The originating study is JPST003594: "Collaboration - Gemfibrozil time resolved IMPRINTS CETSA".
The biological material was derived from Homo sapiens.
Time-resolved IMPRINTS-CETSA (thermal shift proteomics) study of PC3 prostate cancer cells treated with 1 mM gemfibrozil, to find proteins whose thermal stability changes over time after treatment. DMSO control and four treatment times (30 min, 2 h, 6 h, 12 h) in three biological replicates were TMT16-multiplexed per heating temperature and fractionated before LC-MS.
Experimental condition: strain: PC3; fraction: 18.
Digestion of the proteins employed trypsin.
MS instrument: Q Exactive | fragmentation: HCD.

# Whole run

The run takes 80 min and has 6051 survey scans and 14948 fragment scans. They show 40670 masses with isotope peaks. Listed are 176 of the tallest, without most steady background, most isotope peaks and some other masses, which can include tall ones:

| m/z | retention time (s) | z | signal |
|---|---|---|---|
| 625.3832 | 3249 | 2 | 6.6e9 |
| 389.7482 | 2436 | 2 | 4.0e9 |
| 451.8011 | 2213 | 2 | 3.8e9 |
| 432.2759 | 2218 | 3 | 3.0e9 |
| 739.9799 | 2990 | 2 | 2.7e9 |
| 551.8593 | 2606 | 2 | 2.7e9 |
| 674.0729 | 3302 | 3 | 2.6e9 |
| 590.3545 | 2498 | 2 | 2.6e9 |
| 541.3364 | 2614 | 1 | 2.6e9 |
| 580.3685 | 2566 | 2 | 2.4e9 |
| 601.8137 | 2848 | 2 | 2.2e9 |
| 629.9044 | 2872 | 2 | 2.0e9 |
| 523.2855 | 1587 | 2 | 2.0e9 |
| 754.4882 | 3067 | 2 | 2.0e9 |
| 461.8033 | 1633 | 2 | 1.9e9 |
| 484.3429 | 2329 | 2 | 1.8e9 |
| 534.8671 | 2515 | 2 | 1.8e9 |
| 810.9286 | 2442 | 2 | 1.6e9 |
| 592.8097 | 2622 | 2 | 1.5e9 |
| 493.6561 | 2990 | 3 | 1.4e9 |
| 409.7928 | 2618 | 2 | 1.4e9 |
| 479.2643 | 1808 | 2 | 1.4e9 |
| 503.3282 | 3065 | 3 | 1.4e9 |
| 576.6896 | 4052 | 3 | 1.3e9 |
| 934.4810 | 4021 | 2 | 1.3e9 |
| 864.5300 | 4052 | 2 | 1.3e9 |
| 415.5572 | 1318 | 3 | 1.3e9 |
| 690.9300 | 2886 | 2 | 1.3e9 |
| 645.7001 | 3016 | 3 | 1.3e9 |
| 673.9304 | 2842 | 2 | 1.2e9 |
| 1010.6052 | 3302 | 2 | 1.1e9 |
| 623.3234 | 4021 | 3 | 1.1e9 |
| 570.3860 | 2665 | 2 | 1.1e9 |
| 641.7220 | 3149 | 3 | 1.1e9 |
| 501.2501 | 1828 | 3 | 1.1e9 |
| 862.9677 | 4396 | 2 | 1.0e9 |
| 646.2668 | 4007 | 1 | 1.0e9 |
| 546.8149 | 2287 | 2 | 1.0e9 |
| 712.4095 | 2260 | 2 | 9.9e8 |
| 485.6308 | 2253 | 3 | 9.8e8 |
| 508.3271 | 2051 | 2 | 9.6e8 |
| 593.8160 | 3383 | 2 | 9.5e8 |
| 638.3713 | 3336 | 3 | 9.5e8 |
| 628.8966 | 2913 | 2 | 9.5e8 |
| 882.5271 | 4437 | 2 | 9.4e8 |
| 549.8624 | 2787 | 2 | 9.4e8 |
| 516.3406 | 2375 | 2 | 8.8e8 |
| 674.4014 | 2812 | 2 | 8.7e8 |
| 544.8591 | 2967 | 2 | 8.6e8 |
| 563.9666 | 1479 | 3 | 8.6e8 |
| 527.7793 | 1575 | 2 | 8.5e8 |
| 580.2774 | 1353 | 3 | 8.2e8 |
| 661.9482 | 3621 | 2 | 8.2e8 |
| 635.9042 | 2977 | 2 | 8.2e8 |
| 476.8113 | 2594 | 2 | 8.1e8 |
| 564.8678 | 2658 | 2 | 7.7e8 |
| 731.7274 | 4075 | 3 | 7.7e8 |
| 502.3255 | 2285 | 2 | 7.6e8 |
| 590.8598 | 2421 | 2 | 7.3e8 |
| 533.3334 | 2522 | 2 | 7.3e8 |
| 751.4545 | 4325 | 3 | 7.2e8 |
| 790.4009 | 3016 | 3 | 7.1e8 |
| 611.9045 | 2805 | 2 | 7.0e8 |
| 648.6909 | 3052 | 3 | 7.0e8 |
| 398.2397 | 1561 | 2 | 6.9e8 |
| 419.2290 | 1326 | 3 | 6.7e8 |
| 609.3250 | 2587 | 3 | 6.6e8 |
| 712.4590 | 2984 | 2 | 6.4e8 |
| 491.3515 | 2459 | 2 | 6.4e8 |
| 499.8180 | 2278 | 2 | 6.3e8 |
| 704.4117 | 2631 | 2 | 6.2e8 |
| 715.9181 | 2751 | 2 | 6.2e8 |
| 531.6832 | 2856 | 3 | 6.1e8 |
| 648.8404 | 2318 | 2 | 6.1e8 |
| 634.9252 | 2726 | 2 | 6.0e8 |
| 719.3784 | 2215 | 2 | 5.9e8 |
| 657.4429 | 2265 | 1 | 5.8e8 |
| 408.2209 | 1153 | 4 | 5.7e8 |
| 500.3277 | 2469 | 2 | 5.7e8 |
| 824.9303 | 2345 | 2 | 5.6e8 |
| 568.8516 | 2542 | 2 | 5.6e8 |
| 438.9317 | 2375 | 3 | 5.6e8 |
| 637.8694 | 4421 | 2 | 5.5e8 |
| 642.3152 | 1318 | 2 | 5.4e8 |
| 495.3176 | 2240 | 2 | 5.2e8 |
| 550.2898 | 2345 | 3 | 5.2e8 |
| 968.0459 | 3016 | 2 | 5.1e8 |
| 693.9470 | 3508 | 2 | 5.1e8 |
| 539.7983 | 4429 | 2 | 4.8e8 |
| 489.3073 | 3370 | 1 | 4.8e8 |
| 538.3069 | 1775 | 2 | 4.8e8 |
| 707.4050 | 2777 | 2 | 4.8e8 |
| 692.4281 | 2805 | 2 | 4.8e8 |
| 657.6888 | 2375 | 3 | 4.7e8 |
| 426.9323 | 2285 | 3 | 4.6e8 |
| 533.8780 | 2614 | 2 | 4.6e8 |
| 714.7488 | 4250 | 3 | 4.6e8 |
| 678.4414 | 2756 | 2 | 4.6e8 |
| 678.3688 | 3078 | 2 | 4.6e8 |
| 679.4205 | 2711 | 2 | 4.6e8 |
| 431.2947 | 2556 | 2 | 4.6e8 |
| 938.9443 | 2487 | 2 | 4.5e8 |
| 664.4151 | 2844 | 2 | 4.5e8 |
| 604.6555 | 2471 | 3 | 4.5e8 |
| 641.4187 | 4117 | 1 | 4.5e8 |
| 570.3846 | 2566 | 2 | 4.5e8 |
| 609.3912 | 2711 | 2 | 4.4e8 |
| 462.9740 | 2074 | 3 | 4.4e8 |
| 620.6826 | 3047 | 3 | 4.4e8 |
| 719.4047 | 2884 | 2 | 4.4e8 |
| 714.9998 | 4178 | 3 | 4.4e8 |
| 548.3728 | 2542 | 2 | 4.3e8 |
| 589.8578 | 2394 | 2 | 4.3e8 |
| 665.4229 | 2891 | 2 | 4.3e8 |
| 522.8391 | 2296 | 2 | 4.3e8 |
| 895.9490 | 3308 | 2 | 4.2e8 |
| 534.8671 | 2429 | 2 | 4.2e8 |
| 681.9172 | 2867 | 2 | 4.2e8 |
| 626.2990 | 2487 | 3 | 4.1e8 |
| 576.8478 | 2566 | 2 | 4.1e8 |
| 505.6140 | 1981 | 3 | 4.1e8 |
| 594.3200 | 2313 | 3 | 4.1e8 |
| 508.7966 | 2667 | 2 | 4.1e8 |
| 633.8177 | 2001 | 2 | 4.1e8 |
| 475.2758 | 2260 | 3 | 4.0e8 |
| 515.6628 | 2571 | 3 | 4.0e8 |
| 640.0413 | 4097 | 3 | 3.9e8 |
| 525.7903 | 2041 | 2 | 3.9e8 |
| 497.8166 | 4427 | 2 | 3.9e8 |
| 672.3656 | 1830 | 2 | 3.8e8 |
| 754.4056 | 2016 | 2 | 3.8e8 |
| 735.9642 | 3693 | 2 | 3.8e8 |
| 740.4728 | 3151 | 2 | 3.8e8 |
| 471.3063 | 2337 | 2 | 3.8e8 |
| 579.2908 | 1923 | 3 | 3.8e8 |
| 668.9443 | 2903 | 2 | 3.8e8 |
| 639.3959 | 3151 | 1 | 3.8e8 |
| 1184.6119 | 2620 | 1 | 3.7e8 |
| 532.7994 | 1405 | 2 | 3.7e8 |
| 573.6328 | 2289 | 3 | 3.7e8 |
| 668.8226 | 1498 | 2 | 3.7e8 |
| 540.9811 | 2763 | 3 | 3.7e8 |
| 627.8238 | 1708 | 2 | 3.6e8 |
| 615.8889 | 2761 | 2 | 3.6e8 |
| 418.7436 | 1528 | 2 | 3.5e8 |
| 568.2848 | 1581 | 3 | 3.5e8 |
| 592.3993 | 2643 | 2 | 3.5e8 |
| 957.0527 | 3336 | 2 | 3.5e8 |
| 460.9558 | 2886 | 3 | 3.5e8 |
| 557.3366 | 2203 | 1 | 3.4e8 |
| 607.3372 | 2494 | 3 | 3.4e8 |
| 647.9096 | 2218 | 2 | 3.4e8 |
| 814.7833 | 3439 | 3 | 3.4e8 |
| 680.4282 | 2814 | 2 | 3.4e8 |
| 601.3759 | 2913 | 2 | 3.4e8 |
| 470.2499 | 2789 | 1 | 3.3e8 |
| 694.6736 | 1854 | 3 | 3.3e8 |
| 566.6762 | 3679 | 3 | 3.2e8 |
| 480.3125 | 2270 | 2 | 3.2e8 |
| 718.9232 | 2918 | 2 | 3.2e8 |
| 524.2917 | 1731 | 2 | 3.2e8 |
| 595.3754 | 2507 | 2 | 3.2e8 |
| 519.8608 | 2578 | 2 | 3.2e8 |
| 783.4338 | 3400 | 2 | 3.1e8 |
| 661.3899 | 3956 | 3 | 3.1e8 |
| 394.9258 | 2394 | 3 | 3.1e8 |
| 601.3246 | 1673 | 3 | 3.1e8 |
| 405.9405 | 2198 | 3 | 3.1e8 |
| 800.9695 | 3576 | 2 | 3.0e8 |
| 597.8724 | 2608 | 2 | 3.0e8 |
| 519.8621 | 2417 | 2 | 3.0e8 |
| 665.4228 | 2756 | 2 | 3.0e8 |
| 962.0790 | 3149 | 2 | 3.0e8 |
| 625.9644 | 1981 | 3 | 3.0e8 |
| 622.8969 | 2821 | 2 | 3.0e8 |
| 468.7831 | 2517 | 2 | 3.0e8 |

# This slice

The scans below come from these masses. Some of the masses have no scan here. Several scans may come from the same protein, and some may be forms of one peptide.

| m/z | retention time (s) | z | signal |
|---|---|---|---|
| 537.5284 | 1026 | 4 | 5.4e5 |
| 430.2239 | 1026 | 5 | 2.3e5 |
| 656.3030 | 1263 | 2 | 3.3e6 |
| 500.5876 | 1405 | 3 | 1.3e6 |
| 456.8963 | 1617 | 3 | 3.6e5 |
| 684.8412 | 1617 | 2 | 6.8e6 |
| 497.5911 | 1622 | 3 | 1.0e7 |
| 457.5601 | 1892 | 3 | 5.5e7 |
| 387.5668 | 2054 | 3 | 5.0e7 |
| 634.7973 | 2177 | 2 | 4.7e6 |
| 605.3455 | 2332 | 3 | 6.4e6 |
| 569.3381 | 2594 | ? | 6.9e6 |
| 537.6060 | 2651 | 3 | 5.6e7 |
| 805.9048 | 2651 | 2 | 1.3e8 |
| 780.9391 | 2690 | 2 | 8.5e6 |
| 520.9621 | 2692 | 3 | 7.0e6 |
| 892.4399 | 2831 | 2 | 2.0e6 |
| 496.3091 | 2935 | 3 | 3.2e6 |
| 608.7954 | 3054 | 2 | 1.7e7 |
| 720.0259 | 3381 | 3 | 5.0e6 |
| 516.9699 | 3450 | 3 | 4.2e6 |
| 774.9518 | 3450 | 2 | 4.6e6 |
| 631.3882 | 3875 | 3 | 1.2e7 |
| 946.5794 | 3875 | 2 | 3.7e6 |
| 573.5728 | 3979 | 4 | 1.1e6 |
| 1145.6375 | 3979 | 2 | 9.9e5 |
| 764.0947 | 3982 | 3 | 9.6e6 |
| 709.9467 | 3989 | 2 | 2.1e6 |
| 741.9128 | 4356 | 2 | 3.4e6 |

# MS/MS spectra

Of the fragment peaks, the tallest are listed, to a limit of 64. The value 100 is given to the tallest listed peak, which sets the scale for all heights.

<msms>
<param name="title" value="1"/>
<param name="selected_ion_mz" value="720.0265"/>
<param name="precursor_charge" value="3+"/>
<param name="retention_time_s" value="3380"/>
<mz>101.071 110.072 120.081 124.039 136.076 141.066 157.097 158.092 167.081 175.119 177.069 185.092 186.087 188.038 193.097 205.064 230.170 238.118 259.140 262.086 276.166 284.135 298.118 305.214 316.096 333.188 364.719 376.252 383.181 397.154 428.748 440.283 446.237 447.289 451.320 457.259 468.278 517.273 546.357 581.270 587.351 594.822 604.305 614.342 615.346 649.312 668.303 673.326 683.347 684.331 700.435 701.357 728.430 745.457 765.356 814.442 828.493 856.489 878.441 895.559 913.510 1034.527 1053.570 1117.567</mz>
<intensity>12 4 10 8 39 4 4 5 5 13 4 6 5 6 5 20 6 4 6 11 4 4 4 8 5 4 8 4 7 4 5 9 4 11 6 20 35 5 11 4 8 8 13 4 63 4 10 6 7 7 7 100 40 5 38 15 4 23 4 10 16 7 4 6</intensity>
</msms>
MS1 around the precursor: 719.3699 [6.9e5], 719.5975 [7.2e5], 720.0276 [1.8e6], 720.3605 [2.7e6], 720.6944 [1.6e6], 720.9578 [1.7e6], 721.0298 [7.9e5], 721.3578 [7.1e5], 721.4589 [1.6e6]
Match: (tmtpro)-YFLQGM(ox)GYIPSASM(ox)TR (almost certain)
Peak assignments: 175.12 [y1], 276.17 [y2], 581.27 [y5], 668.30 [y6], 765.36 [y7], 383.18 [y7++], 878.44 [y8], 468.28 [b1], 615.35 [b2], 728.43 [b3], 856.49 [b4], 913.51 [b5], 1117.57 [b7], 158.09 [y1-NH3], 259.14 [y2-NH3], 446.24 [y4-CH4SO], 517.27 [y5-CH4SO], 604.31 [y6-CH4SO], 701.36 [y7-CH4SO], 814.44 [y8-CH4SO], 1034.53 [y10-CH4SO], 1053.57 [b7-CH4SO], 440.28 [a1], 587.35 [a2], 700.44 [a3], 828.49 [a4], 157.10 [int(PS-CO)], 167.08 [int(PS-H2O)], 177.07 [int(GM(ox)-CO)], 185.09 [int(PS)], 186.09 [int(QG)], 205.06 [int(GM(ox))], 262.09 [int(GM(ox)G)], 101.07 [Imm-Q], 120.08 [Imm-F], 136.08 [Imm-Y], 305.21 [whole tag]

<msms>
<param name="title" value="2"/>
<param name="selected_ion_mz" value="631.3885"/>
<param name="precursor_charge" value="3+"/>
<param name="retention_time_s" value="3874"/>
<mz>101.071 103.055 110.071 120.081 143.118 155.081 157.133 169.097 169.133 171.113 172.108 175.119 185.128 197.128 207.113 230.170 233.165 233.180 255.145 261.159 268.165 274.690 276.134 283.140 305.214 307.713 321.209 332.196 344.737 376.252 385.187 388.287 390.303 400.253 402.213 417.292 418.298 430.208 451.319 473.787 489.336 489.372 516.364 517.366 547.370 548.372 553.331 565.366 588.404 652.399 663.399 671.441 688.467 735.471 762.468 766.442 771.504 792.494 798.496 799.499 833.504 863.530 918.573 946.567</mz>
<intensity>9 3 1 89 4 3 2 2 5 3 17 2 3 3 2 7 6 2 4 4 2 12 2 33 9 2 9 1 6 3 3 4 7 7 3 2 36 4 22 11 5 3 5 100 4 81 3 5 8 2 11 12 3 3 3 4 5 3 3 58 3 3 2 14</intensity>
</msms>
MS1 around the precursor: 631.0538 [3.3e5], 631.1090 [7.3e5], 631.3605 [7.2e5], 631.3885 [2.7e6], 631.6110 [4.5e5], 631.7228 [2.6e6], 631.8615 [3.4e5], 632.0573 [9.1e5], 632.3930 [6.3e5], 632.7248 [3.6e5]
Match: (tmtpro)-IVPGQFLAVDPK(tmtpro) (almost certain)
Peak assignments: 451.32 [y1], 548.37 [y2], 274.69 [y2++], 663.40 [y3], 762.47 [y4], 833.50 [y5], 418.30 [b1], 517.37 [b2], 671.44 [b4], 799.50 [b5], 946.57 [b6], 390.30 [a1], 489.37 [a2], 771.50 [a5], 918.57 [a6], 143.12 [int(AV-CO)], 155.08 [int(PG)], 157.13 [int(LA-CO)], 169.13 [int(VP-CO)], 171.11 [int(AV)], 185.13 [int(LA)], 197.13 [int(VP)], 233.17 [int(FL-CO)], 261.16 [int(FL)], 276.13 [int(QF)], 283.14 [int(PGQ)], 332.20 [int(FLA)], 430.21 [int(PGQF)], 101.07 [Imm-Q], 120.08 [Imm-F], 305.21 [whole tag]

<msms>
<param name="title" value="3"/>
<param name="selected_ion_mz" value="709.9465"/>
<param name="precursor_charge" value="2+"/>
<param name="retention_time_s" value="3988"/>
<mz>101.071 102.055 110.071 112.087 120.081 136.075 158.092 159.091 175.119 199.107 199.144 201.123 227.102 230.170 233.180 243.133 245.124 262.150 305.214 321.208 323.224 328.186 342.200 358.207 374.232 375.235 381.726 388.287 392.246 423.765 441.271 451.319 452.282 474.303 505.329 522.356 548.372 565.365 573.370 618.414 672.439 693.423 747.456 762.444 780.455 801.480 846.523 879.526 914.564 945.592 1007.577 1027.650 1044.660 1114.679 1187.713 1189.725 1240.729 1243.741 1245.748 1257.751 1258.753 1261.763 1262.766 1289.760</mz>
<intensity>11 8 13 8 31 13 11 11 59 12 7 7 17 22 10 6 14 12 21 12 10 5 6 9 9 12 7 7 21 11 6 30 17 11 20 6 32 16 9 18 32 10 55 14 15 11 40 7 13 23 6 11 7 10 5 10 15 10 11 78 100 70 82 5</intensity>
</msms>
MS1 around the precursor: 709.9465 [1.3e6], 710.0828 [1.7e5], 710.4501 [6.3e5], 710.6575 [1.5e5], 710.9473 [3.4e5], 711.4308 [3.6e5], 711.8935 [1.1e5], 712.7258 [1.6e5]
Match: (tmtpro)-SLLEVVVLSR (almost certain)
Peak assignments: 175.12 [y1], 262.15 [y2], 375.24 [y3], 474.30 [y4], 573.37 [y5], 672.44 [y6], 801.48 [y7], 914.56 [y8], 1027.65 [y9], 392.25 [b1], 505.33 [b2], 618.41 [b3], 747.46 [b4], 846.52 [b5], 945.59 [b6], 1044.66 [b7], 158.09 [y1-NH3], 245.12 [y2-NH3], 358.21 [y3-NH3], 328.19 [int(EVV)], 342.20 [int(LEV)], 441.27 [int(LEVV)], 102.06 [Imm-E], 112.09 [Imm-R-NH3], 305.21 [whole tag]

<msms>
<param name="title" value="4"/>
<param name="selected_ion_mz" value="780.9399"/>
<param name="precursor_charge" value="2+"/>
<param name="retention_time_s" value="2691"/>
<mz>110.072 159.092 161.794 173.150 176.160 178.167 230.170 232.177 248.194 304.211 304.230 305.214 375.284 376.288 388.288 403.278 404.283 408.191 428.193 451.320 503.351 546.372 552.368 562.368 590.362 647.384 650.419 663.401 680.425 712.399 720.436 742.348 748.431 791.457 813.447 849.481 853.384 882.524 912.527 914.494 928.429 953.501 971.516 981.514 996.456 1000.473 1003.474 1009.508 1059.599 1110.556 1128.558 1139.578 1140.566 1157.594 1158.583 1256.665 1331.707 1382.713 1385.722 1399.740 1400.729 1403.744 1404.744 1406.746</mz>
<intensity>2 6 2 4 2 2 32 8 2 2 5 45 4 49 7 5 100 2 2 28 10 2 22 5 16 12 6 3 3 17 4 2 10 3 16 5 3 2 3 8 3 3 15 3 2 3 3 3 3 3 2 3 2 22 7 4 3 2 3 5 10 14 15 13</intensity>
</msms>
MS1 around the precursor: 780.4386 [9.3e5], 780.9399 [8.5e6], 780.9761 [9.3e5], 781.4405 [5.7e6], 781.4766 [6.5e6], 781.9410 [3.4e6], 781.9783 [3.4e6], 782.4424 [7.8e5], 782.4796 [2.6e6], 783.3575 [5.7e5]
Match: (tmtpro)-VWGTTC(cam)TK(tmtpro) (almost certain)
Peak assignments: 451.32 [y1], 552.37 [y2], 712.40 [y3], 813.45 [y4], 914.49 [y5], 971.52 [y6], 1157.59 [y7], 404.28 [b1], 590.36 [b2], 647.38 [b3], 748.43 [b4], 849.48 [b5], 1009.51 [b6], 1110.56 [b7], 953.50 [y6-H2O], 1139.58 [y7-H2O], 1140.57 [y7-NH3], 376.29 [a1], 562.37 [a2], 720.44 [a4], 981.51 [a6], 159.09 [Imm-W], 305.21 [whole tag]

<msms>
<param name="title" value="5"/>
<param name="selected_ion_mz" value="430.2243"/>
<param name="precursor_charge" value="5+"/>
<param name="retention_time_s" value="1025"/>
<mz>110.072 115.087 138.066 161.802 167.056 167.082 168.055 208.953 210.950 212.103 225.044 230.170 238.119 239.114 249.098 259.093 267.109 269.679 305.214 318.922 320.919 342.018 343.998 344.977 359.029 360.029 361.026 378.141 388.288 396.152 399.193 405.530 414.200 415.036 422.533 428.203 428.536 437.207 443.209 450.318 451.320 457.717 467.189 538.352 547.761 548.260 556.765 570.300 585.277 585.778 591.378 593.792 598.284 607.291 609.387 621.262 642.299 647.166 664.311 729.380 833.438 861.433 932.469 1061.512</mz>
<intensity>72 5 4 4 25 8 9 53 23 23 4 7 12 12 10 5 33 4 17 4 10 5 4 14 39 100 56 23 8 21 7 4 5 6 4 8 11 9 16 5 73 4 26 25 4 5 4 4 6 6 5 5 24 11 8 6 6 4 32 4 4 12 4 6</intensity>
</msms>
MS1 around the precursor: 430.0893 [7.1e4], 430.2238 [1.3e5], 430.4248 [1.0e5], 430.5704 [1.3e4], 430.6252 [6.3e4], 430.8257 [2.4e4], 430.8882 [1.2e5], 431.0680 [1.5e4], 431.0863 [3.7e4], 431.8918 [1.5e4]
Match: HEEAPGHRPTTNPNASK(tmtpro) (almost certain)
Peak assignments: 451.32 [y1], 538.35 [y2], 269.68 [y2++], 609.39 [y3], 267.11 [b2], 396.15 [b3], 467.19 [b4], 621.26 [b6], 457.72 [b8++], 556.77 [b10++], 607.29 [b11++], 664.31 [b12++], 443.21 [b12+++], 591.38 [y3-H2O], 249.10 [b2-H2O], 378.14 [b3-H2O], 547.76 [b10-H2O++], 598.28 [b11-H2O++], 239.11 [a2], 212.10 [int(NP)], 259.09 [int(EE)], 414.20 [int(PTTN)], 110.07 [Imm-H], 305.21 [whole tag], 548.26 [b10-H2O++ isotope]

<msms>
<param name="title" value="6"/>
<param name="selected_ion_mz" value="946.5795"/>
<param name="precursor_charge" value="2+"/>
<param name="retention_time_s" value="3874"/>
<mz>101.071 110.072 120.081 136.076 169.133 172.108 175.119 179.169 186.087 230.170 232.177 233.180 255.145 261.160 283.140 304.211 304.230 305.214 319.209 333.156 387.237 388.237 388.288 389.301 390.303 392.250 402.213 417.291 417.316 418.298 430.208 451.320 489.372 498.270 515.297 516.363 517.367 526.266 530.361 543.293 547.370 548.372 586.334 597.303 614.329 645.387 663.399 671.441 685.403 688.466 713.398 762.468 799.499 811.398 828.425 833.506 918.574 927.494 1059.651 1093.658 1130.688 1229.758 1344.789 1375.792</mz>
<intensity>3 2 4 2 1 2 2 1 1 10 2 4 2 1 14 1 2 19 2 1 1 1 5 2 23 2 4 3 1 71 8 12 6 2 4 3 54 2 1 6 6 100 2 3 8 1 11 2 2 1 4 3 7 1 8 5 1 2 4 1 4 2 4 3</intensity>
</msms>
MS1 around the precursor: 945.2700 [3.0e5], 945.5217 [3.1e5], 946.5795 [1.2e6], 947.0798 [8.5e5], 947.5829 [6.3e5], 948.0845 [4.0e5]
Same neutral mass as scan 2, at another charge and at about the same time. The peaks in common include scan 2's b2, b4, b5, y1, y2, y3, y4 and y5.
Match: (tmtpro)-IVPGQFLAVDPK(tmtpro) (almost certain)
Peak assignments: 451.32 [y1], 548.37 [y2], 663.40 [y3], 762.47 [y4], 833.51 [y5], 1093.66 [y7], 1375.79 [y10], 418.30 [b1], 517.37 [b2], 671.44 [b4], 799.50 [b5], 1059.65 [b7], 1130.69 [b8], 1229.76 [b9], 1344.79 [b10], 530.36 [y2-H2O], 645.39 [y3-H2O], 390.30 [a1], 489.37 [a2], 186.09 [int(GQ)], 261.16 [int(FL)], 283.14 [int(PGQ)], 333.16 [int(GQF)], 430.21 [int(PGQF)], 543.29 [int(PGQFL)], 614.33 [int(PGQFLA)], 101.07 [Imm-Q], 120.08 [Imm-F], 305.21 [whole tag]

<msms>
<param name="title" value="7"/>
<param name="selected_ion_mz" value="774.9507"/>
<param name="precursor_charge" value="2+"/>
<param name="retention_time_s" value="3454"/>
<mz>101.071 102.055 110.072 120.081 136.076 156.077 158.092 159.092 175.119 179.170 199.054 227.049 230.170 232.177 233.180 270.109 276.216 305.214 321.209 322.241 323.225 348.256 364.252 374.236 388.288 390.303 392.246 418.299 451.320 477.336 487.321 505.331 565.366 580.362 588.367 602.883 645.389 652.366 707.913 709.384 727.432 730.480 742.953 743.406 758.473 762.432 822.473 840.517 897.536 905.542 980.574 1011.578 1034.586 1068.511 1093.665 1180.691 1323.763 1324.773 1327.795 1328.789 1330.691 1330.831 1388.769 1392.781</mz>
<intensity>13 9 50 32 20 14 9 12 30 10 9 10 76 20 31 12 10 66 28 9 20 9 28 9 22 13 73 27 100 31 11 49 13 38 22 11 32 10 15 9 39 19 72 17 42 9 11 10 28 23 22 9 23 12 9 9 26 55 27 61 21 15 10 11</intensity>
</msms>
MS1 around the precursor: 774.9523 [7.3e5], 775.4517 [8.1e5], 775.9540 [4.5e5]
Match: (tmtpro)-SLGM(ox)IFEK(tmtpro) (highly likely) / (tmtpro)-SLM(ox)GIFEK(tmtpro) (less likely)
The order of two neighbouring residues is in doubt.
Peak assignments under the best match: 451.32 [y1], 580.36 [y2], 727.43 [y3], 840.52 [y4], 392.25 [b1], 505.33 [b2], 709.38 [b4], 822.47 [b5], 980.57 [y6-CH4SO], 1093.67 [y7-CH4SO], 487.32 [b2-H2O], 645.39 [b4-CH4SO], 758.47 [b5-CH4SO], 905.54 [b6-CH4SO], 1034.59 [b7-CH4SO], 364.25 [a1], 477.34 [a2], 742.95 [precursor-CH4SO++], 102.06 [Imm-E], 120.08 [Imm-F], 305.21 [whole tag]

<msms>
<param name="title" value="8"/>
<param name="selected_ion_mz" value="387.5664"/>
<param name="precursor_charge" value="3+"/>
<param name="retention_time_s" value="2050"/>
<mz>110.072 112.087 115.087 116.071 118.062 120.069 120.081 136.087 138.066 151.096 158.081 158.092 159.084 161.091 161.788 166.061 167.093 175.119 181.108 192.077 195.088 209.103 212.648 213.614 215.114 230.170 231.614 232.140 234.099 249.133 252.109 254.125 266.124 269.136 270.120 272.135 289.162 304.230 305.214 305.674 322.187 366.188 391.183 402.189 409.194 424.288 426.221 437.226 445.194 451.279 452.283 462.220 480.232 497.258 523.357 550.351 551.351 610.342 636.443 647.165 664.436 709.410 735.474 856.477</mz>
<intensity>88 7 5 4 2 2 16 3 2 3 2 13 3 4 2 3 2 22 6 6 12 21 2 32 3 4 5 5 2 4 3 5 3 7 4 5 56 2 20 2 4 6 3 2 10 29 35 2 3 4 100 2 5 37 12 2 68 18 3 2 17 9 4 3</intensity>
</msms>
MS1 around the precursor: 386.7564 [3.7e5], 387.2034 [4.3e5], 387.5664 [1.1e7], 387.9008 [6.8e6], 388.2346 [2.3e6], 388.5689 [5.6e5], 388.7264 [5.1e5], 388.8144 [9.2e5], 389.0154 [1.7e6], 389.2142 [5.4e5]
Match: (tmtpro)-FVLAHGGR (almost certain)
Peak assignments: 175.12 [y1], 232.14 [y2], 289.16 [y3], 426.22 [y4], 213.61 [y4++], 497.26 [y5], 249.13 [y5++], 610.34 [y6], 305.67 [y6++], 709.41 [y7], 452.28 [b1], 551.35 [b2], 664.44 [b3], 735.47 [b4], 158.09 [y1-NH3], 215.11 [y2-NH3], 272.14 [y3-NH3], 409.19 [y4-NH3], 480.23 [y5-NH3], 424.29 [a1], 523.36 [a2], 636.44 [a3], 167.09 [int(HG-CO)], 181.11 [int(AH-CO)], 195.09 [int(HG)], 209.10 [int(AH)], 252.11 [int(HGG)], 266.12 [int(AHG)], 322.19 [int(LAH)], 110.07 [Imm-H], 112.09 [Imm-R-NH3], 120.08 [Imm-F], 305.21 [whole tag]

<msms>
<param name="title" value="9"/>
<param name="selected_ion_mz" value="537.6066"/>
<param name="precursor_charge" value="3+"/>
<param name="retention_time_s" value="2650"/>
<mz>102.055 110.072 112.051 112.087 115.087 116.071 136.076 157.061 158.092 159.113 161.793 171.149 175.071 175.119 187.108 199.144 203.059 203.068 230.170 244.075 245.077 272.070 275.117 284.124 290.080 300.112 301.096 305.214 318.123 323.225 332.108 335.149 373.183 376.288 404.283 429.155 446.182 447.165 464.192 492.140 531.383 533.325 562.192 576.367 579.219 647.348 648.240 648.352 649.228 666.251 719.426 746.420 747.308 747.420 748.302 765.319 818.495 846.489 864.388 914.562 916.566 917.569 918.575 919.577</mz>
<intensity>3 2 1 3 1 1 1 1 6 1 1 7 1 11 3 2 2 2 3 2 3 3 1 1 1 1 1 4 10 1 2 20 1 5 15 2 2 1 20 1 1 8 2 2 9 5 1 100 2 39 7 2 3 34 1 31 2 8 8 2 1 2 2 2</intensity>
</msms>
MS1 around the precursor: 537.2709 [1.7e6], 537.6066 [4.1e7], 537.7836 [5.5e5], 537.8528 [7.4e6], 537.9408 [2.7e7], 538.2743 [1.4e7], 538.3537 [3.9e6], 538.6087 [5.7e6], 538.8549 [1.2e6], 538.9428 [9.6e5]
Match: (tmtpro)-VEDVVVSDEC(cam)R (almost certain)
Peak assignments: 175.12 [y1], 335.15 [y2], 464.19 [y3], 579.22 [y4], 666.25 [y5], 765.32 [y6], 864.39 [y7], 404.28 [b1], 533.33 [b2], 648.35 [b3], 747.42 [b4], 846.49 [b5], 158.09 [y1-NH3], 318.12 [y2-NH3], 446.18 [y3-H2O], 447.17 [y3-NH3], 562.19 [y4-NH3], 648.24 [y5-H2O], 649.23 [y5-NH3], 747.31 [y6-H2O], 376.29 [a1], 719.43 [a4], 818.50 [a5], 159.11 [int(VS-CO)], 171.15 [int(VV-CO)], 175.07 [int(SD-CO)], 187.11 [int(VS)], 199.14 [int(VV)], 203.07 [int(SD)], 245.08 [int(ED)], 272.07 [int(EC(cam)-H2O)], 290.08 [int(EC(cam))], 332.11 [int(SDE)], 492.14 [int(SDEC(cam))], 102.06 [Imm-E], 112.09 [Imm-R-NH3], 305.21 [whole tag]

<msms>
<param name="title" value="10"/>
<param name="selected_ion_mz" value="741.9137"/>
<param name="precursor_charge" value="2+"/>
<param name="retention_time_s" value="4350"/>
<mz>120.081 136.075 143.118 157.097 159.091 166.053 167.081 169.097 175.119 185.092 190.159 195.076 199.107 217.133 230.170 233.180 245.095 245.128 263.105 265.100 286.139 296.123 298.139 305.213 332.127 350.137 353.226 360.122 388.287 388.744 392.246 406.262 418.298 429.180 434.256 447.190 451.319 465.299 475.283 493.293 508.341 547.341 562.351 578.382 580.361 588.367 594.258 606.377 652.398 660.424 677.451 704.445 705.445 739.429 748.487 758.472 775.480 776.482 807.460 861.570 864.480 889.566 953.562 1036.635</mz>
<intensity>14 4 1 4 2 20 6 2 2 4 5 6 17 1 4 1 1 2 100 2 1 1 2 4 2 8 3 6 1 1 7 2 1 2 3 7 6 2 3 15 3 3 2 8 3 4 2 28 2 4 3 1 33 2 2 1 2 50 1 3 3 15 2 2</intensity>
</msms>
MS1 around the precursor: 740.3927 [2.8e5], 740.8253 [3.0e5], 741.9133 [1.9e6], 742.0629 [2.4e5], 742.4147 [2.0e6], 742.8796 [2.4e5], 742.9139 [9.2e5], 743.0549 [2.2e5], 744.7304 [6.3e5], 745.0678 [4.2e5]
Match: (tmtpro)-STIVAIFPSPM(ox) (almost certain)
Peak assignments: 166.05 [y1], 263.11 [y2], 350.14 [y3], 447.19 [y4], 594.26 [y5], 392.25 [b1], 493.29 [b2], 606.38 [b3], 705.45 [b4], 776.48 [b5], 889.57 [b6], 1036.64 [b7], 199.11 [y2-CH4SO], 245.10 [y2-H2O], 286.14 [y3-CH4SO], 332.13 [y3-H2O], 429.18 [y4-H2O], 475.28 [b2-H2O], 588.37 [b3-H2O], 758.47 [b5-H2O], 465.30 [a2], 578.38 [a3], 677.45 [a4], 748.49 [a5], 861.57 [a6], 157.10 [int(PS-CO)], 167.08 [int(PS-H2O)], 185.09 [int(PS)], 217.13 [int(FP-CO)], 245.13 [int(FP)], 120.08 [Imm-F], 305.21 [whole tag]

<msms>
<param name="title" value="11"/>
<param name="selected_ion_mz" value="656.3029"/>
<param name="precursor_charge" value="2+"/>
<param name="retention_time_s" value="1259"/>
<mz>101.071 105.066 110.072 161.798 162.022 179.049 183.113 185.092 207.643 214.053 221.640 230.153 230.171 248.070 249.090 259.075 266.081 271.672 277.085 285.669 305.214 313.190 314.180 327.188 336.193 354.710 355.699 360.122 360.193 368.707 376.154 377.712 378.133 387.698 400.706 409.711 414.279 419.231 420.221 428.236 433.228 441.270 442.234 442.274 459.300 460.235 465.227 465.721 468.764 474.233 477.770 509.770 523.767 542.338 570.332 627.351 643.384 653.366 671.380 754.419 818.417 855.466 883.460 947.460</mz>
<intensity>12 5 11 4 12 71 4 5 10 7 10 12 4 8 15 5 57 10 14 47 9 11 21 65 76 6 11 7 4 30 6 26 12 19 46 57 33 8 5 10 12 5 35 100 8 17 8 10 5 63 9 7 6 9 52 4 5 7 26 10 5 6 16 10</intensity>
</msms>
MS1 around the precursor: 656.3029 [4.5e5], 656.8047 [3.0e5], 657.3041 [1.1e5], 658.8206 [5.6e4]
Match: (tmtpro)-HQTM(ox)EVSC(cam) (almost certain)
Peak assignments: 179.05 [y1], 266.08 [y2], 442.27 [b1], 570.33 [b2], 671.38 [b3], 818.42 [b4], 409.71 [b4++], 947.46 [b5], 474.23 [b5++], 523.77 [b6++], 248.07 [y2-H2O], 653.37 [b3-H2O], 754.42 [b4-CH4SO], 400.71 [b4-H2O++], 883.46 [b5-CH4SO], 465.23 [b5-H2O++], 465.72 [b5-NH3++], 414.28 [a1], 542.34 [a2], 643.38 [a3], 249.09 [int(TM(ox))], 259.08 [int(M(ox)E-H2O)], 277.09 [int(M(ox)E)], 360.12 [int(TM(ox)E-H2O)], 376.15 [int(M(ox)EV)], 378.13 [int(TM(ox)E)], 101.07 [Imm-Q], 110.07 [Imm-H], 305.21 [whole tag]

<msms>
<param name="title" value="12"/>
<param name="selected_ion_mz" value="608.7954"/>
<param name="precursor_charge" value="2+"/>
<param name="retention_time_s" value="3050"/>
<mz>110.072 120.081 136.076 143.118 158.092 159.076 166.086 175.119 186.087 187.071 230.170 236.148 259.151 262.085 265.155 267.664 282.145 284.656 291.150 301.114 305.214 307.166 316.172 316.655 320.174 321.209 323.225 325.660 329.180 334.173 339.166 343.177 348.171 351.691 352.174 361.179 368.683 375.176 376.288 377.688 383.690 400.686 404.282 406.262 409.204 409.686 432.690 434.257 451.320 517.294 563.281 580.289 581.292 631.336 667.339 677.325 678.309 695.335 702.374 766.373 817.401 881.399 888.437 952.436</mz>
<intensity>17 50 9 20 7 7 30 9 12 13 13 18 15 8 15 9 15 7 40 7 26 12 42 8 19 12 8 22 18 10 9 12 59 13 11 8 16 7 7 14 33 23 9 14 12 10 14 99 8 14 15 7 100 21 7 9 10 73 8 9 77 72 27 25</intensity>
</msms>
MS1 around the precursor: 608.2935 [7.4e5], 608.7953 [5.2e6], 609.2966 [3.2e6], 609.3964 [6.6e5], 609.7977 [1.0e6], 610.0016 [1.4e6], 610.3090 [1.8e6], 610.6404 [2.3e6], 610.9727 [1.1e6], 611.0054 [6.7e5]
Match: (tmtpro)-EM(ox)NADAVF (almost certain)
Peak assignments: 166.09 [y1], 265.16 [y2], 434.26 [b1], 581.29 [b2], 695.34 [b3], 766.37 [b4], 881.40 [b5], 952.44 [b6], 517.29 [b2-CH4SO], 563.28 [b2-H2O], 631.34 [b3-CH4SO], 677.33 [b3-H2O], 678.31 [b3-NH3], 702.37 [b4-CH4SO], 817.40 [b5-CH4SO], 888.44 [b6-CH4SO], 406.26 [a1], 667.34 [a3], 301.11 [int(NAD)], 120.08 [Imm-F], 305.21 [whole tag]

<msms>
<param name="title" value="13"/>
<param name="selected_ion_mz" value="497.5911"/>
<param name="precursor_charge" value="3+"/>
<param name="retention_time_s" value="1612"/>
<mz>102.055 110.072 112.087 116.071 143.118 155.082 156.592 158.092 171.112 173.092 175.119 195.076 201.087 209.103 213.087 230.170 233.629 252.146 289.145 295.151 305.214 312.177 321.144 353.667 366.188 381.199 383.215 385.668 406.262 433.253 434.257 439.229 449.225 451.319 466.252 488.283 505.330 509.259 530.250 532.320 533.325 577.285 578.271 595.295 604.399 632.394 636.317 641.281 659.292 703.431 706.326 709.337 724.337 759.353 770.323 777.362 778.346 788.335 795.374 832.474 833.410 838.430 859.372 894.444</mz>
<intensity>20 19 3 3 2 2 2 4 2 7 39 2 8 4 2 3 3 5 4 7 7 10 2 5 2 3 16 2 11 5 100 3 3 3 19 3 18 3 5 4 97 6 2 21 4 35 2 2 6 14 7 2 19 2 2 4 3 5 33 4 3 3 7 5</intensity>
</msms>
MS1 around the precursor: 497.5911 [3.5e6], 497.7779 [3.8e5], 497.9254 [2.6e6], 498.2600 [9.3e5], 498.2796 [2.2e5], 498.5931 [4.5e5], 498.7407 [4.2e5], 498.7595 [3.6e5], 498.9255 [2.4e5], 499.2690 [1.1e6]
Match: (tmtpro)-EVVAEEM(ox)AHR (almost certain)
Peak assignments: 175.12 [y1], 312.18 [y2], 156.59 [y2++], 383.22 [y3], 530.25 [y4], 659.29 [y5], 788.34 [y6], 859.37 [y7], 434.26 [b1], 533.33 [b2], 632.39 [b3], 703.43 [b4], 832.47 [b5], 158.09 [y1-NH3], 295.15 [y2-NH3], 366.19 [y3-NH3], 466.25 [y4-CH4SO], 595.30 [y5-CH4SO], 641.28 [y5-H2O], 321.14 [y5-H2O++], 724.34 [y6-CH4SO], 770.32 [y6-H2O], 385.67 [y6-H2O++], 795.37 [y7-CH4SO], 894.44 [y8-CH4SO], 406.26 [a1], 505.33 [a2], 604.40 [a3], 143.12 [int(VA-CO)], 171.11 [int(VA)], 173.09 [int(AE-CO)], 201.09 [int(AE)], 209.10 [int(AH)], 102.06 [Imm-E], 110.07 [Imm-H], 112.09 [Imm-R-NH3], 305.21 [whole tag]

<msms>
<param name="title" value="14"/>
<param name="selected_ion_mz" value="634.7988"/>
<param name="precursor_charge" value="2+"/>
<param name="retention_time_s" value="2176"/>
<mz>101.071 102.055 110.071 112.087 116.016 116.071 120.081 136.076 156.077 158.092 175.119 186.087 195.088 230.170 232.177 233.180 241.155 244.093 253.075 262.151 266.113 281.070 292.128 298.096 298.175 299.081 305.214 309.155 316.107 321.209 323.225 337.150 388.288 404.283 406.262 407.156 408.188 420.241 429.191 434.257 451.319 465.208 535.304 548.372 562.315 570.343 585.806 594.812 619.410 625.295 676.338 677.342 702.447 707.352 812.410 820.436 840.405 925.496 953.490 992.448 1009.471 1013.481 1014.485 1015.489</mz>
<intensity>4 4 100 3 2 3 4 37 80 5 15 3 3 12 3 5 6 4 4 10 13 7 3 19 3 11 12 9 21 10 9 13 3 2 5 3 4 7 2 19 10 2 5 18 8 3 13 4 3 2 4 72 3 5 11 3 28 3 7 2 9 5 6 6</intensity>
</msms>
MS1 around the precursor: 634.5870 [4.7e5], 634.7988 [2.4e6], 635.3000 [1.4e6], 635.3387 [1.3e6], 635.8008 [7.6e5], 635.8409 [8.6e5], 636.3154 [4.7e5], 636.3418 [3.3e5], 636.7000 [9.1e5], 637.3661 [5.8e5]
Match: (tmtpro)-EQDYLC(cam)H (almost certain)
Peak assignments: 156.08 [y1], 316.11 [y2], 429.19 [y3], 434.26 [b1], 562.32 [b2], 677.34 [b3], 840.41 [b4], 953.49 [b5], 298.10 [y2-H2O], 406.26 [a1], 812.41 [a4], 925.50 [a5], 244.09 [int(QD)], 407.16 [int(QDY)], 101.07 [Imm-Q], 102.06 [Imm-E], 110.07 [Imm-H], 136.08 [Imm-Y], 305.21 [whole tag]

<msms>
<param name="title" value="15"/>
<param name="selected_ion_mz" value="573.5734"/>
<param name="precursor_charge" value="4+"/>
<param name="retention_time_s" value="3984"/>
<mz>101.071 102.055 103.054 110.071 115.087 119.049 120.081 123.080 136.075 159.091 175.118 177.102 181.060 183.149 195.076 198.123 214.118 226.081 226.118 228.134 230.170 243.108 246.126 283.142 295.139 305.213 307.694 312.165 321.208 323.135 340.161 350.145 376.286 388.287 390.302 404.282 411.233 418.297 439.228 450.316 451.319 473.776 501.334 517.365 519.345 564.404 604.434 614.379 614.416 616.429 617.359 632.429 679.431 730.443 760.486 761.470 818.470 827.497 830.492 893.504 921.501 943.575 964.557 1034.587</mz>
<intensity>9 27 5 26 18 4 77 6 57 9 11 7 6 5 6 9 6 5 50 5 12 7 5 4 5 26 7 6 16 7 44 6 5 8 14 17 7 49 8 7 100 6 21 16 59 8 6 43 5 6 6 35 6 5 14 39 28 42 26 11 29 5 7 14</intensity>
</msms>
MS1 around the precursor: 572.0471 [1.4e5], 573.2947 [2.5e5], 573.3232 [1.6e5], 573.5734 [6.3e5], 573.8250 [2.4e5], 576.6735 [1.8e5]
Match: (tmtpro)-ITLEC(cam)LPQNVGFYK(tmtpro) picked at isotope +1 (highly likely) / (tmtpro)-ITLEC(cam)LPQN(deam)VGFYK(tmtpro) (less likely)
A deamidated peptide is hard to tell from a heavier isotope of the unmodified one.
Peak assignments under the best match: 451.32 [y1], 614.38 [y2], 307.69 [y2++], 818.47 [y4], 418.30 [b1], 519.35 [b2], 632.43 [b3], 761.47 [b4], 921.50 [b5], 1034.59 [b6], 501.33 [b2-H2O], 614.42 [b3-H2O], 390.30 [a1], 604.43 [a3], 893.50 [a5], 198.12 [int(PQ-CO)], 214.12 [int(NV)], 226.12 [int(PQ)], 243.11 [int(QN)], 340.16 [int(PQN)], 439.23 [int(PQNV)], 101.07 [Imm-Q], 102.06 [Imm-E], 120.08 [Imm-F], 136.08 [Imm-Y], 305.21 [whole tag]

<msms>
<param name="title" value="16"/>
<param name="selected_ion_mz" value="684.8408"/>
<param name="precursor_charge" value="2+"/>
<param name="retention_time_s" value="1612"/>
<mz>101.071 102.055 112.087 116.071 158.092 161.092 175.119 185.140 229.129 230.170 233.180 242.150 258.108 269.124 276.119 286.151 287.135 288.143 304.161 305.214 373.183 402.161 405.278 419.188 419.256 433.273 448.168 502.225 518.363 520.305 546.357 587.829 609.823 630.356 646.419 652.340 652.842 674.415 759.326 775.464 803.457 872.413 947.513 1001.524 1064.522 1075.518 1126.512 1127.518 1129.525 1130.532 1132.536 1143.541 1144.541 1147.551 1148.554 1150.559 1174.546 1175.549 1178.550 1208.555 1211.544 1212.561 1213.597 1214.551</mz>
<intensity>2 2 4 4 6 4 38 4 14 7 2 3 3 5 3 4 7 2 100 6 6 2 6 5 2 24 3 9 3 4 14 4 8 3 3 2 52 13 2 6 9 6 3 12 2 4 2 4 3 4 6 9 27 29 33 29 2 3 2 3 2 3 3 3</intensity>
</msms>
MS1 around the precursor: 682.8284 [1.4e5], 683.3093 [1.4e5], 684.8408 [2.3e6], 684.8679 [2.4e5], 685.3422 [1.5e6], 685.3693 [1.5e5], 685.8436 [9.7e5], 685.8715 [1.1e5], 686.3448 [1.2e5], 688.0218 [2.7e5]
Match: (tmtpro)-QLQEM(ox)DER (almost certain)
Peak assignments: 175.12 [y1], 304.16 [y2], 419.19 [y3], 433.27 [b1], 546.36 [b2], 674.42 [b3], 803.46 [b4], 158.09 [y1-NH3], 286.15 [y2-H2O], 287.14 [y2-NH3], 402.16 [y3-NH3], 502.23 [y4-CH4SO], 759.33 [y6-CH4SO], 872.41 [y7-CH4SO], 1001.52 [b6-CH4SO], 405.28 [a1], 518.36 [a2], 646.42 [a3], 775.46 [a4], 652.84 [precursor-CH4SO++], 101.07 [Imm-Q], 102.06 [Imm-E], 112.09 [Imm-R-NH3], 305.21 [whole tag]

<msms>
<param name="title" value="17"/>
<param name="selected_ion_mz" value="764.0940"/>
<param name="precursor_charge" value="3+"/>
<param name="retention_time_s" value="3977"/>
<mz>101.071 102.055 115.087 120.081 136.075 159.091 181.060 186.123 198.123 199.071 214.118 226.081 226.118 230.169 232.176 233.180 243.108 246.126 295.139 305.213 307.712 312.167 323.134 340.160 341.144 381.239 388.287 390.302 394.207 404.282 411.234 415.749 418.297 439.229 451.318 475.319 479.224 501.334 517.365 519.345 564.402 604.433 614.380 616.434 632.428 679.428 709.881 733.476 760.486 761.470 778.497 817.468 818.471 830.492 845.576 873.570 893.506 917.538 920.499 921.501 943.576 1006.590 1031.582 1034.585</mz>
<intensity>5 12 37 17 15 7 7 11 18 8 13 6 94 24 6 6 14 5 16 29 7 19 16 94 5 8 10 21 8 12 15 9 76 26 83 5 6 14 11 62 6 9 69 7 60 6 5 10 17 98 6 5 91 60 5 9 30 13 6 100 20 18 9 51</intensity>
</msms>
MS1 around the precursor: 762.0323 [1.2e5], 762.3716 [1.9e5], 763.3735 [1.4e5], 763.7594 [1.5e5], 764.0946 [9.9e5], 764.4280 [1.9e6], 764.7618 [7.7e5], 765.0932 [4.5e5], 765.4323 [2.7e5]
Match: (tmtpro)-ITLEC(cam)LPQNVGFYK(tmtpro) (almost certain)
Peak assignments: 451.32 [y1], 614.38 [y2], 818.47 [y4], 917.54 [y5], 1031.58 [y6], 418.30 [b1], 519.35 [b2], 632.43 [b3], 761.47 [b4], 921.50 [b5], 1034.59 [b6], 501.33 [b2-H2O], 390.30 [a1], 604.43 [a3], 733.48 [a4], 893.51 [a5], 1006.59 [a6], 186.12 [int(NV-CO)], 198.12 [int(PQ-CO)], 214.12 [int(NV)], 226.12 [int(PQ)], 243.11 [int(QN)], 340.16 [int(PQN)], 439.23 [int(PQNV)], 101.07 [Imm-Q], 102.06 [Imm-E], 120.08 [Imm-F], 136.08 [Imm-Y], 305.21 [whole tag]

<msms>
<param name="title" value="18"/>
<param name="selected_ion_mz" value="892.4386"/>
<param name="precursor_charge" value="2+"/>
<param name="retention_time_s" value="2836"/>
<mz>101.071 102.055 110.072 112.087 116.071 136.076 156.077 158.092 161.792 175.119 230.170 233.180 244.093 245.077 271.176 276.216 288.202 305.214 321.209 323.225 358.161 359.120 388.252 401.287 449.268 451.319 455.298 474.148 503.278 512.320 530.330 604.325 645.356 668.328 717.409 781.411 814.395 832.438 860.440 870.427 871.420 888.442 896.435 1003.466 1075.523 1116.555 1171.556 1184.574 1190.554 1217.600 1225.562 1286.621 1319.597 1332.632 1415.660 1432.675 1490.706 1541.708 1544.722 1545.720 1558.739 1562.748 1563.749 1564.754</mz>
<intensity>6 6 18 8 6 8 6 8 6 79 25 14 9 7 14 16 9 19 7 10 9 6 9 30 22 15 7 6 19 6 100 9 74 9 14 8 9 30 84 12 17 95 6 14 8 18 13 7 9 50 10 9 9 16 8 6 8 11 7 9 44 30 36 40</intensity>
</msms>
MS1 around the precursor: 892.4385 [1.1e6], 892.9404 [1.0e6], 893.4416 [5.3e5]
Match: (tmtpro)-M(ox)DTIDQDDELIR (almost certain)
Peak assignments: 175.12 [y1], 288.20 [y2], 401.29 [y3], 530.33 [y4], 645.36 [y5], 888.44 [y7], 1003.47 [y8], 1116.56 [y9], 1217.60 [y10], 1332.63 [y11], 668.33 [b3], 781.41 [b4], 896.44 [b5], 158.09 [y1-NH3], 271.18 [y2-NH3], 512.32 [y4-H2O], 870.43 [y7-H2O], 871.42 [y7-NH3], 503.28 [b2-CH4SO], 604.33 [b3-CH4SO], 717.41 [b4-CH4SO], 832.44 [b5-CH4SO], 1075.52 [b7-CH4SO], 1190.55 [b8-CH4SO], 1319.60 [b9-CH4SO], 1432.68 [b10-CH4SO], 860.44 [precursor-CH4SO++], 244.09 [int(DQ)], 245.08 [int(DE)], 358.16 [int(DEL)], 359.12 [int(DQD)], 474.15 [int(DQDD)], 101.07 [Imm-Q], 102.06 [Imm-E], 112.09 [Imm-R-NH3], 305.21 [whole tag]

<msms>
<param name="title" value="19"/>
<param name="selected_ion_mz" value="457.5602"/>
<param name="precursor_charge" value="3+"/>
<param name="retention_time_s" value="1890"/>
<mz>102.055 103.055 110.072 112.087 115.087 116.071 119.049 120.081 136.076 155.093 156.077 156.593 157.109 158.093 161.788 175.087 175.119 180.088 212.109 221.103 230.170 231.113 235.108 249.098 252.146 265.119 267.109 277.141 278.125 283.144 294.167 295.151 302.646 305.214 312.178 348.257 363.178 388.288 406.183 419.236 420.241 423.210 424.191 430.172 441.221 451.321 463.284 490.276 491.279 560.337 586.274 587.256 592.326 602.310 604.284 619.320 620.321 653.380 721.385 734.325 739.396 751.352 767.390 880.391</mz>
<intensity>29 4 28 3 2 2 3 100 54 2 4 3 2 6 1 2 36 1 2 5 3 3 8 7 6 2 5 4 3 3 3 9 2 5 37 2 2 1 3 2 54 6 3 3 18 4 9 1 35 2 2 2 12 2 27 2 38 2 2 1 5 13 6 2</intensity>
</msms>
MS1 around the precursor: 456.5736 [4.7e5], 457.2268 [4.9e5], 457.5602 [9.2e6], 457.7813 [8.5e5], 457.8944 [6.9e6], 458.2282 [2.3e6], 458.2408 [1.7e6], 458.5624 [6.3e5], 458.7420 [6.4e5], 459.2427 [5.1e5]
Match: (tmtpro)-DAEFYEHR (almost certain)
Peak assignments: 175.12 [y1], 312.18 [y2], 156.59 [y2++], 441.22 [y3], 604.28 [y4], 302.65 [y4++], 751.35 [y5], 880.39 [y6], 420.24 [b1], 491.28 [b2], 620.32 [b3], 767.39 [b4], 157.11 [y1-H2O], 158.09 [y1-NH3], 294.17 [y2-H2O], 295.15 [y2-NH3], 423.21 [y3-H2O], 424.19 [y3-NH3], 212.11 [y3-H2O++], 586.27 [y4-H2O], 587.26 [y4-NH3], 734.33 [y5-NH3], 602.31 [b3-H2O], 463.28 [a2], 592.33 [a3], 739.40 [a4], 249.10 [int(EH-H2O)], 267.11 [int(EH)], 430.17 [int(YEH)], 102.06 [Imm-E], 110.07 [Imm-H], 112.09 [Imm-R-NH3], 120.08 [Imm-F], 136.08 [Imm-Y], 305.21 [whole tag]

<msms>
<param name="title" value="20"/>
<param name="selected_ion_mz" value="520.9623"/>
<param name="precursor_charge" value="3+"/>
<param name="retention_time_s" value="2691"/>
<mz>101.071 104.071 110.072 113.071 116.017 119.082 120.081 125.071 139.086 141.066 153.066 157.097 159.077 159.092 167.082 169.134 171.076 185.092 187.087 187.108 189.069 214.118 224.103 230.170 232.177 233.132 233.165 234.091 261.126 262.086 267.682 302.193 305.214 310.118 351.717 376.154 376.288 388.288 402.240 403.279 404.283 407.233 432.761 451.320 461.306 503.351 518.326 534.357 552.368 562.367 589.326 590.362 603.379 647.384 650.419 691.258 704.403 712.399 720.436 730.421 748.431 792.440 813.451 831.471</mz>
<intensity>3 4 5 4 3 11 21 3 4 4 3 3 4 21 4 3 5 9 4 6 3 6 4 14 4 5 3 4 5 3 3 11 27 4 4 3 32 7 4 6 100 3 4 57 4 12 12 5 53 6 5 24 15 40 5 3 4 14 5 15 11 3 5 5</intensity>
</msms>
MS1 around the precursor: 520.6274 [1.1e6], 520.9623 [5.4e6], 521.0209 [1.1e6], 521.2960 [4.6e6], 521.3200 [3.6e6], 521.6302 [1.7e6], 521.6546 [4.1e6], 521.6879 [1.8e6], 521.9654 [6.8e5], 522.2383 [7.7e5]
The same neutral mass as scan 4, at another charge and at about the same time. Recurring here: that scan's b1, b2, b3, b4, y1, y2, y3 and y4.
Match: (tmtpro)-VWGTTC(cam)TK(tmtpro) (almost certain)
Peak assignments: 451.32 [y1], 552.37 [y2], 712.40 [y3], 813.45 [y4], 404.28 [b1], 590.36 [b2], 647.38 [b3], 748.43 [b4], 534.36 [y2-H2O], 267.68 [y2-H2O++], 730.42 [b4-H2O], 831.47 [b5-H2O], 376.29 [a1], 562.37 [a2], 720.44 [a4], 141.07 [int(GT-H2O)], 159.08 [int(GT)], 234.09 [int(TC(cam)-CO)], 262.09 [int(TC(cam))], 159.09 [Imm-W], 305.21 [whole tag]

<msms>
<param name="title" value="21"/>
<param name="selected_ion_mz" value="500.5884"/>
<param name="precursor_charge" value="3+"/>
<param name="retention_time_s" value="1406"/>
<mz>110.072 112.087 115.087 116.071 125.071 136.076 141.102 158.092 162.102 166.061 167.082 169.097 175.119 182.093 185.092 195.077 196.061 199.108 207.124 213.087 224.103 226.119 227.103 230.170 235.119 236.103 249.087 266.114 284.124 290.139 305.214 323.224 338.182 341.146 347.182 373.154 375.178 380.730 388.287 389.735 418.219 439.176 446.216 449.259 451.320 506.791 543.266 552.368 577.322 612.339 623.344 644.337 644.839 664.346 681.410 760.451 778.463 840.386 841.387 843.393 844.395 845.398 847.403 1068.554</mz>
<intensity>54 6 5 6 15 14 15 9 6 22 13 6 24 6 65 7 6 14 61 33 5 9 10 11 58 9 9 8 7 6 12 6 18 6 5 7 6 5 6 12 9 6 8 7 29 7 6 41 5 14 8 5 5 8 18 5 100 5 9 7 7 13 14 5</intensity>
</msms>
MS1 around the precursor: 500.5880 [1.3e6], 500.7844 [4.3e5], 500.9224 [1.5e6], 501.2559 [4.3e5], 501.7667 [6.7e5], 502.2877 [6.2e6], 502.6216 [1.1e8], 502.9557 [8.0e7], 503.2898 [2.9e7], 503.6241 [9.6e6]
Match: DPAGM(ox)PHPETK(tmtpro) (almost certain)
Peak assignments: 451.32 [y1], 552.37 [y2], 681.41 [y3], 778.46 [y4], 389.74 [y4++], 506.79 [y6++], 644.34 [y9++], 213.09 [b2], 284.12 [b3], 341.15 [b4], 760.45 [y4-H2O], 380.73 [y4-H2O++], 449.26 [y5-H2O++], 612.34 [y9-CH4SO++], 195.08 [b2-H2O], 266.11 [b3-H2O], 185.09 [a2], 141.10 [int(PA-CO)], 169.10 [int(PA)], 199.11 [int(PE-CO)], 207.12 [int(PH-CO)], 226.12 [int(PAG)], 227.10 [int(PE)], 235.12 [int(PH)], 373.15 [int(PAGM(ox))], 439.18 [int(GM(ox)PH)], 110.07 [Imm-H], 305.21 [whole tag], 644.84 [y9++ isotope]

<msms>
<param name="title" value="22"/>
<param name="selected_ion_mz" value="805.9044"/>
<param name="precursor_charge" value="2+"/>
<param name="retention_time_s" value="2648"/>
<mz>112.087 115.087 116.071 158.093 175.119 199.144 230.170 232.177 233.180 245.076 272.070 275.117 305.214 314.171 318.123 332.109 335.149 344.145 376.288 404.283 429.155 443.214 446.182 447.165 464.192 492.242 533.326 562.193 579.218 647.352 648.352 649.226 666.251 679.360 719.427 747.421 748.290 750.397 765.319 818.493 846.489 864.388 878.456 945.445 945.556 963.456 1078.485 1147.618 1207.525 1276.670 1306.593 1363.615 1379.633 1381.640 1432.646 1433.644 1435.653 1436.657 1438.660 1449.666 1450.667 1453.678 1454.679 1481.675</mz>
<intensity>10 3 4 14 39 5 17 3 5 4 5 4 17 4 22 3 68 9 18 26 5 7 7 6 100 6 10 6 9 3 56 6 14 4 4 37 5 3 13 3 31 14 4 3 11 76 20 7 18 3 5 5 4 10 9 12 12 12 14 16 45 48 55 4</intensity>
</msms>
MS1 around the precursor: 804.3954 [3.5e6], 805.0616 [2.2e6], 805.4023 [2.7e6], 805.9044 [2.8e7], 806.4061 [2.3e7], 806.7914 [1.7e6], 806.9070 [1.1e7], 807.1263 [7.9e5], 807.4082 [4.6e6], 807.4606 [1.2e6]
Same neutral mass as scan 9, at another charge and at about the same time. Recurring here: scan 9's b5, y1, y2, y3, y4, y5, y6 and y7.
Match: (tmtpro)-VEDVVVSDEC(cam)R (almost certain)
Peak assignments: 175.12 [y1], 335.15 [y2], 464.19 [y3], 579.22 [y4], 666.25 [y5], 765.32 [y6], 864.39 [y7], 963.46 [y8], 1078.49 [y9], 1207.53 [y10], 404.28 [b1], 533.33 [b2], 648.35 [b3], 747.42 [b4], 846.49 [b5], 945.56 [b6], 1147.62 [b8], 1276.67 [b9], 158.09 [y1-NH3], 318.12 [y2-NH3], 446.18 [y3-H2O], 447.17 [y3-NH3], 562.19 [y4-NH3], 649.23 [y5-NH3], 748.29 [y6-NH3], 945.45 [y8-H2O], 376.29 [a1], 719.43 [a4], 818.49 [a5], 199.14 [int(VV)], 245.08 [int(ED)], 314.17 [int(DVV)], 332.11 [int(SDE)], 344.15 [int(EDV)], 443.21 [int(EDVV)], 112.09 [Imm-R-NH3], 305.21 [whole tag]

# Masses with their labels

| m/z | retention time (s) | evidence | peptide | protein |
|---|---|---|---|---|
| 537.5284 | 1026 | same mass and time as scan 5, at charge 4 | HEEAPGHRPTTNPNASK(tmtpro) | CSRP1 |
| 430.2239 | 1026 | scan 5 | HEEAPGHRPTTNPNASK(tmtpro) | CSRP1 |
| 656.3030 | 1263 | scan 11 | (tmtpro)-HQTM(ox)EVSC(cam) | NDRG3 |
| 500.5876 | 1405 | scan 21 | DPAGM(ox)PHPETK(tmtpro) | PAPSS2 |
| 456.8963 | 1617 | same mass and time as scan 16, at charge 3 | (tmtpro)-QLQEM(ox)DER | FNBP1L |
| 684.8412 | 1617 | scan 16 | (tmtpro)-QLQEM(ox)DER | FNBP1L |
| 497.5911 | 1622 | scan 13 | (tmtpro)-EVVAEEM(ox)AHR | FNBP1L |
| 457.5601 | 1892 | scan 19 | (tmtpro)-DAEFYEHR | PAPSS2 |
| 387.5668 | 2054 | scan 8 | (tmtpro)-FVLAHGGR | PAPSS2 |
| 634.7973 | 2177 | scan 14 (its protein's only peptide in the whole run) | (tmtpro)-EQDYLC(cam)H | YKT6 (rests on one peptide) |
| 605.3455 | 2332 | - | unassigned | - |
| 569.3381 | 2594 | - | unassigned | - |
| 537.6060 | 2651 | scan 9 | (tmtpro)-VEDVVVSDEC(cam)R | GNPNAT1 |
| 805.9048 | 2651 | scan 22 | (tmtpro)-VEDVVVSDEC(cam)R | GNPNAT1 |
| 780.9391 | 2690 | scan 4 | (tmtpro)-VWGTTC(cam)TK(tmtpro) | PAPSS2 |
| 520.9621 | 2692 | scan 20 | (tmtpro)-VWGTTC(cam)TK(tmtpro) | PAPSS2 |
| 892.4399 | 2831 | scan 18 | (tmtpro)-M(ox)DTIDQDDELIR | USP9X |
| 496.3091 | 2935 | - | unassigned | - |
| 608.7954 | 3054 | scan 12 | (tmtpro)-EM(ox)NADAVF | PAPSS2 |
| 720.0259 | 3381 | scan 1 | (tmtpro)-YFLQGM(ox)GYIPSASM(ox)TR | NDRG3 |
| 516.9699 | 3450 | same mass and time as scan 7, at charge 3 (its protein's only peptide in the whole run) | (tmtpro)-SLGM(ox)IFEK(tmtpro) | OTC (rests on one peptide) |
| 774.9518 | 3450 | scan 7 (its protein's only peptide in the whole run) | (tmtpro)-SLGM(ox)IFEK(tmtpro) | OTC (rests on one peptide) |
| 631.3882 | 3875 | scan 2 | (tmtpro)-IVPGQFLAVDPK(tmtpro) | SF3B3 |
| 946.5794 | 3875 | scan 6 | (tmtpro)-IVPGQFLAVDPK(tmtpro) | SF3B3 |
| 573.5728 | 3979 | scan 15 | (tmtpro)-ITLEC(cam)LPQNVGFYK(tmtpro) picked at isotope +1 | GNPNAT1 |
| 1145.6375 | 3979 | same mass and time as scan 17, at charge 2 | (tmtpro)-ITLEC(cam)LPQNVGFYK(tmtpro) | GNPNAT1 |
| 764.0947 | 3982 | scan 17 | (tmtpro)-ITLEC(cam)LPQNVGFYK(tmtpro) | GNPNAT1 |
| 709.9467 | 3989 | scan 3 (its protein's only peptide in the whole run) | (tmtpro)-SLLEVVVLSR | CNOT1 (rests on one peptide) |
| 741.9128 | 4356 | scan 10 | (tmtpro)-STIVAIFPSPM(ox) | PAPSS2 |

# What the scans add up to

- Scans 1 and 11: 2 peptides of Protein NDRG3 (NDRG3, Q9UGV2). These scans cover residues 308-323 and 368-375 of its 375 residues.
- Scans 4, 8, 10, 12, 19, 20 and 21: 6 peptides of Bifunctional 3'-phosphoadenosine 5'-phosphosulfate synthase 2 (PAPSS2, O95340). These scans cover residues 316-323, 330-337, 345-352, 399-406, 475-485 and 513-523 of its 614 residues.
- Scans 9, 15, 17 and 22: 2 peptides of Glucosamine 6-phosphate N-acetyltransferase (GNPNAT1, Q96EK6). These scans cover residues 119-129 and 153-166 of its 184 residues.
- Scans 13 and 16: 2 peptides of Formin-binding protein 1-like (FNBP1L, Q5T0N5). These scans cover residues 87-96 and 214-221 of its 605 residues.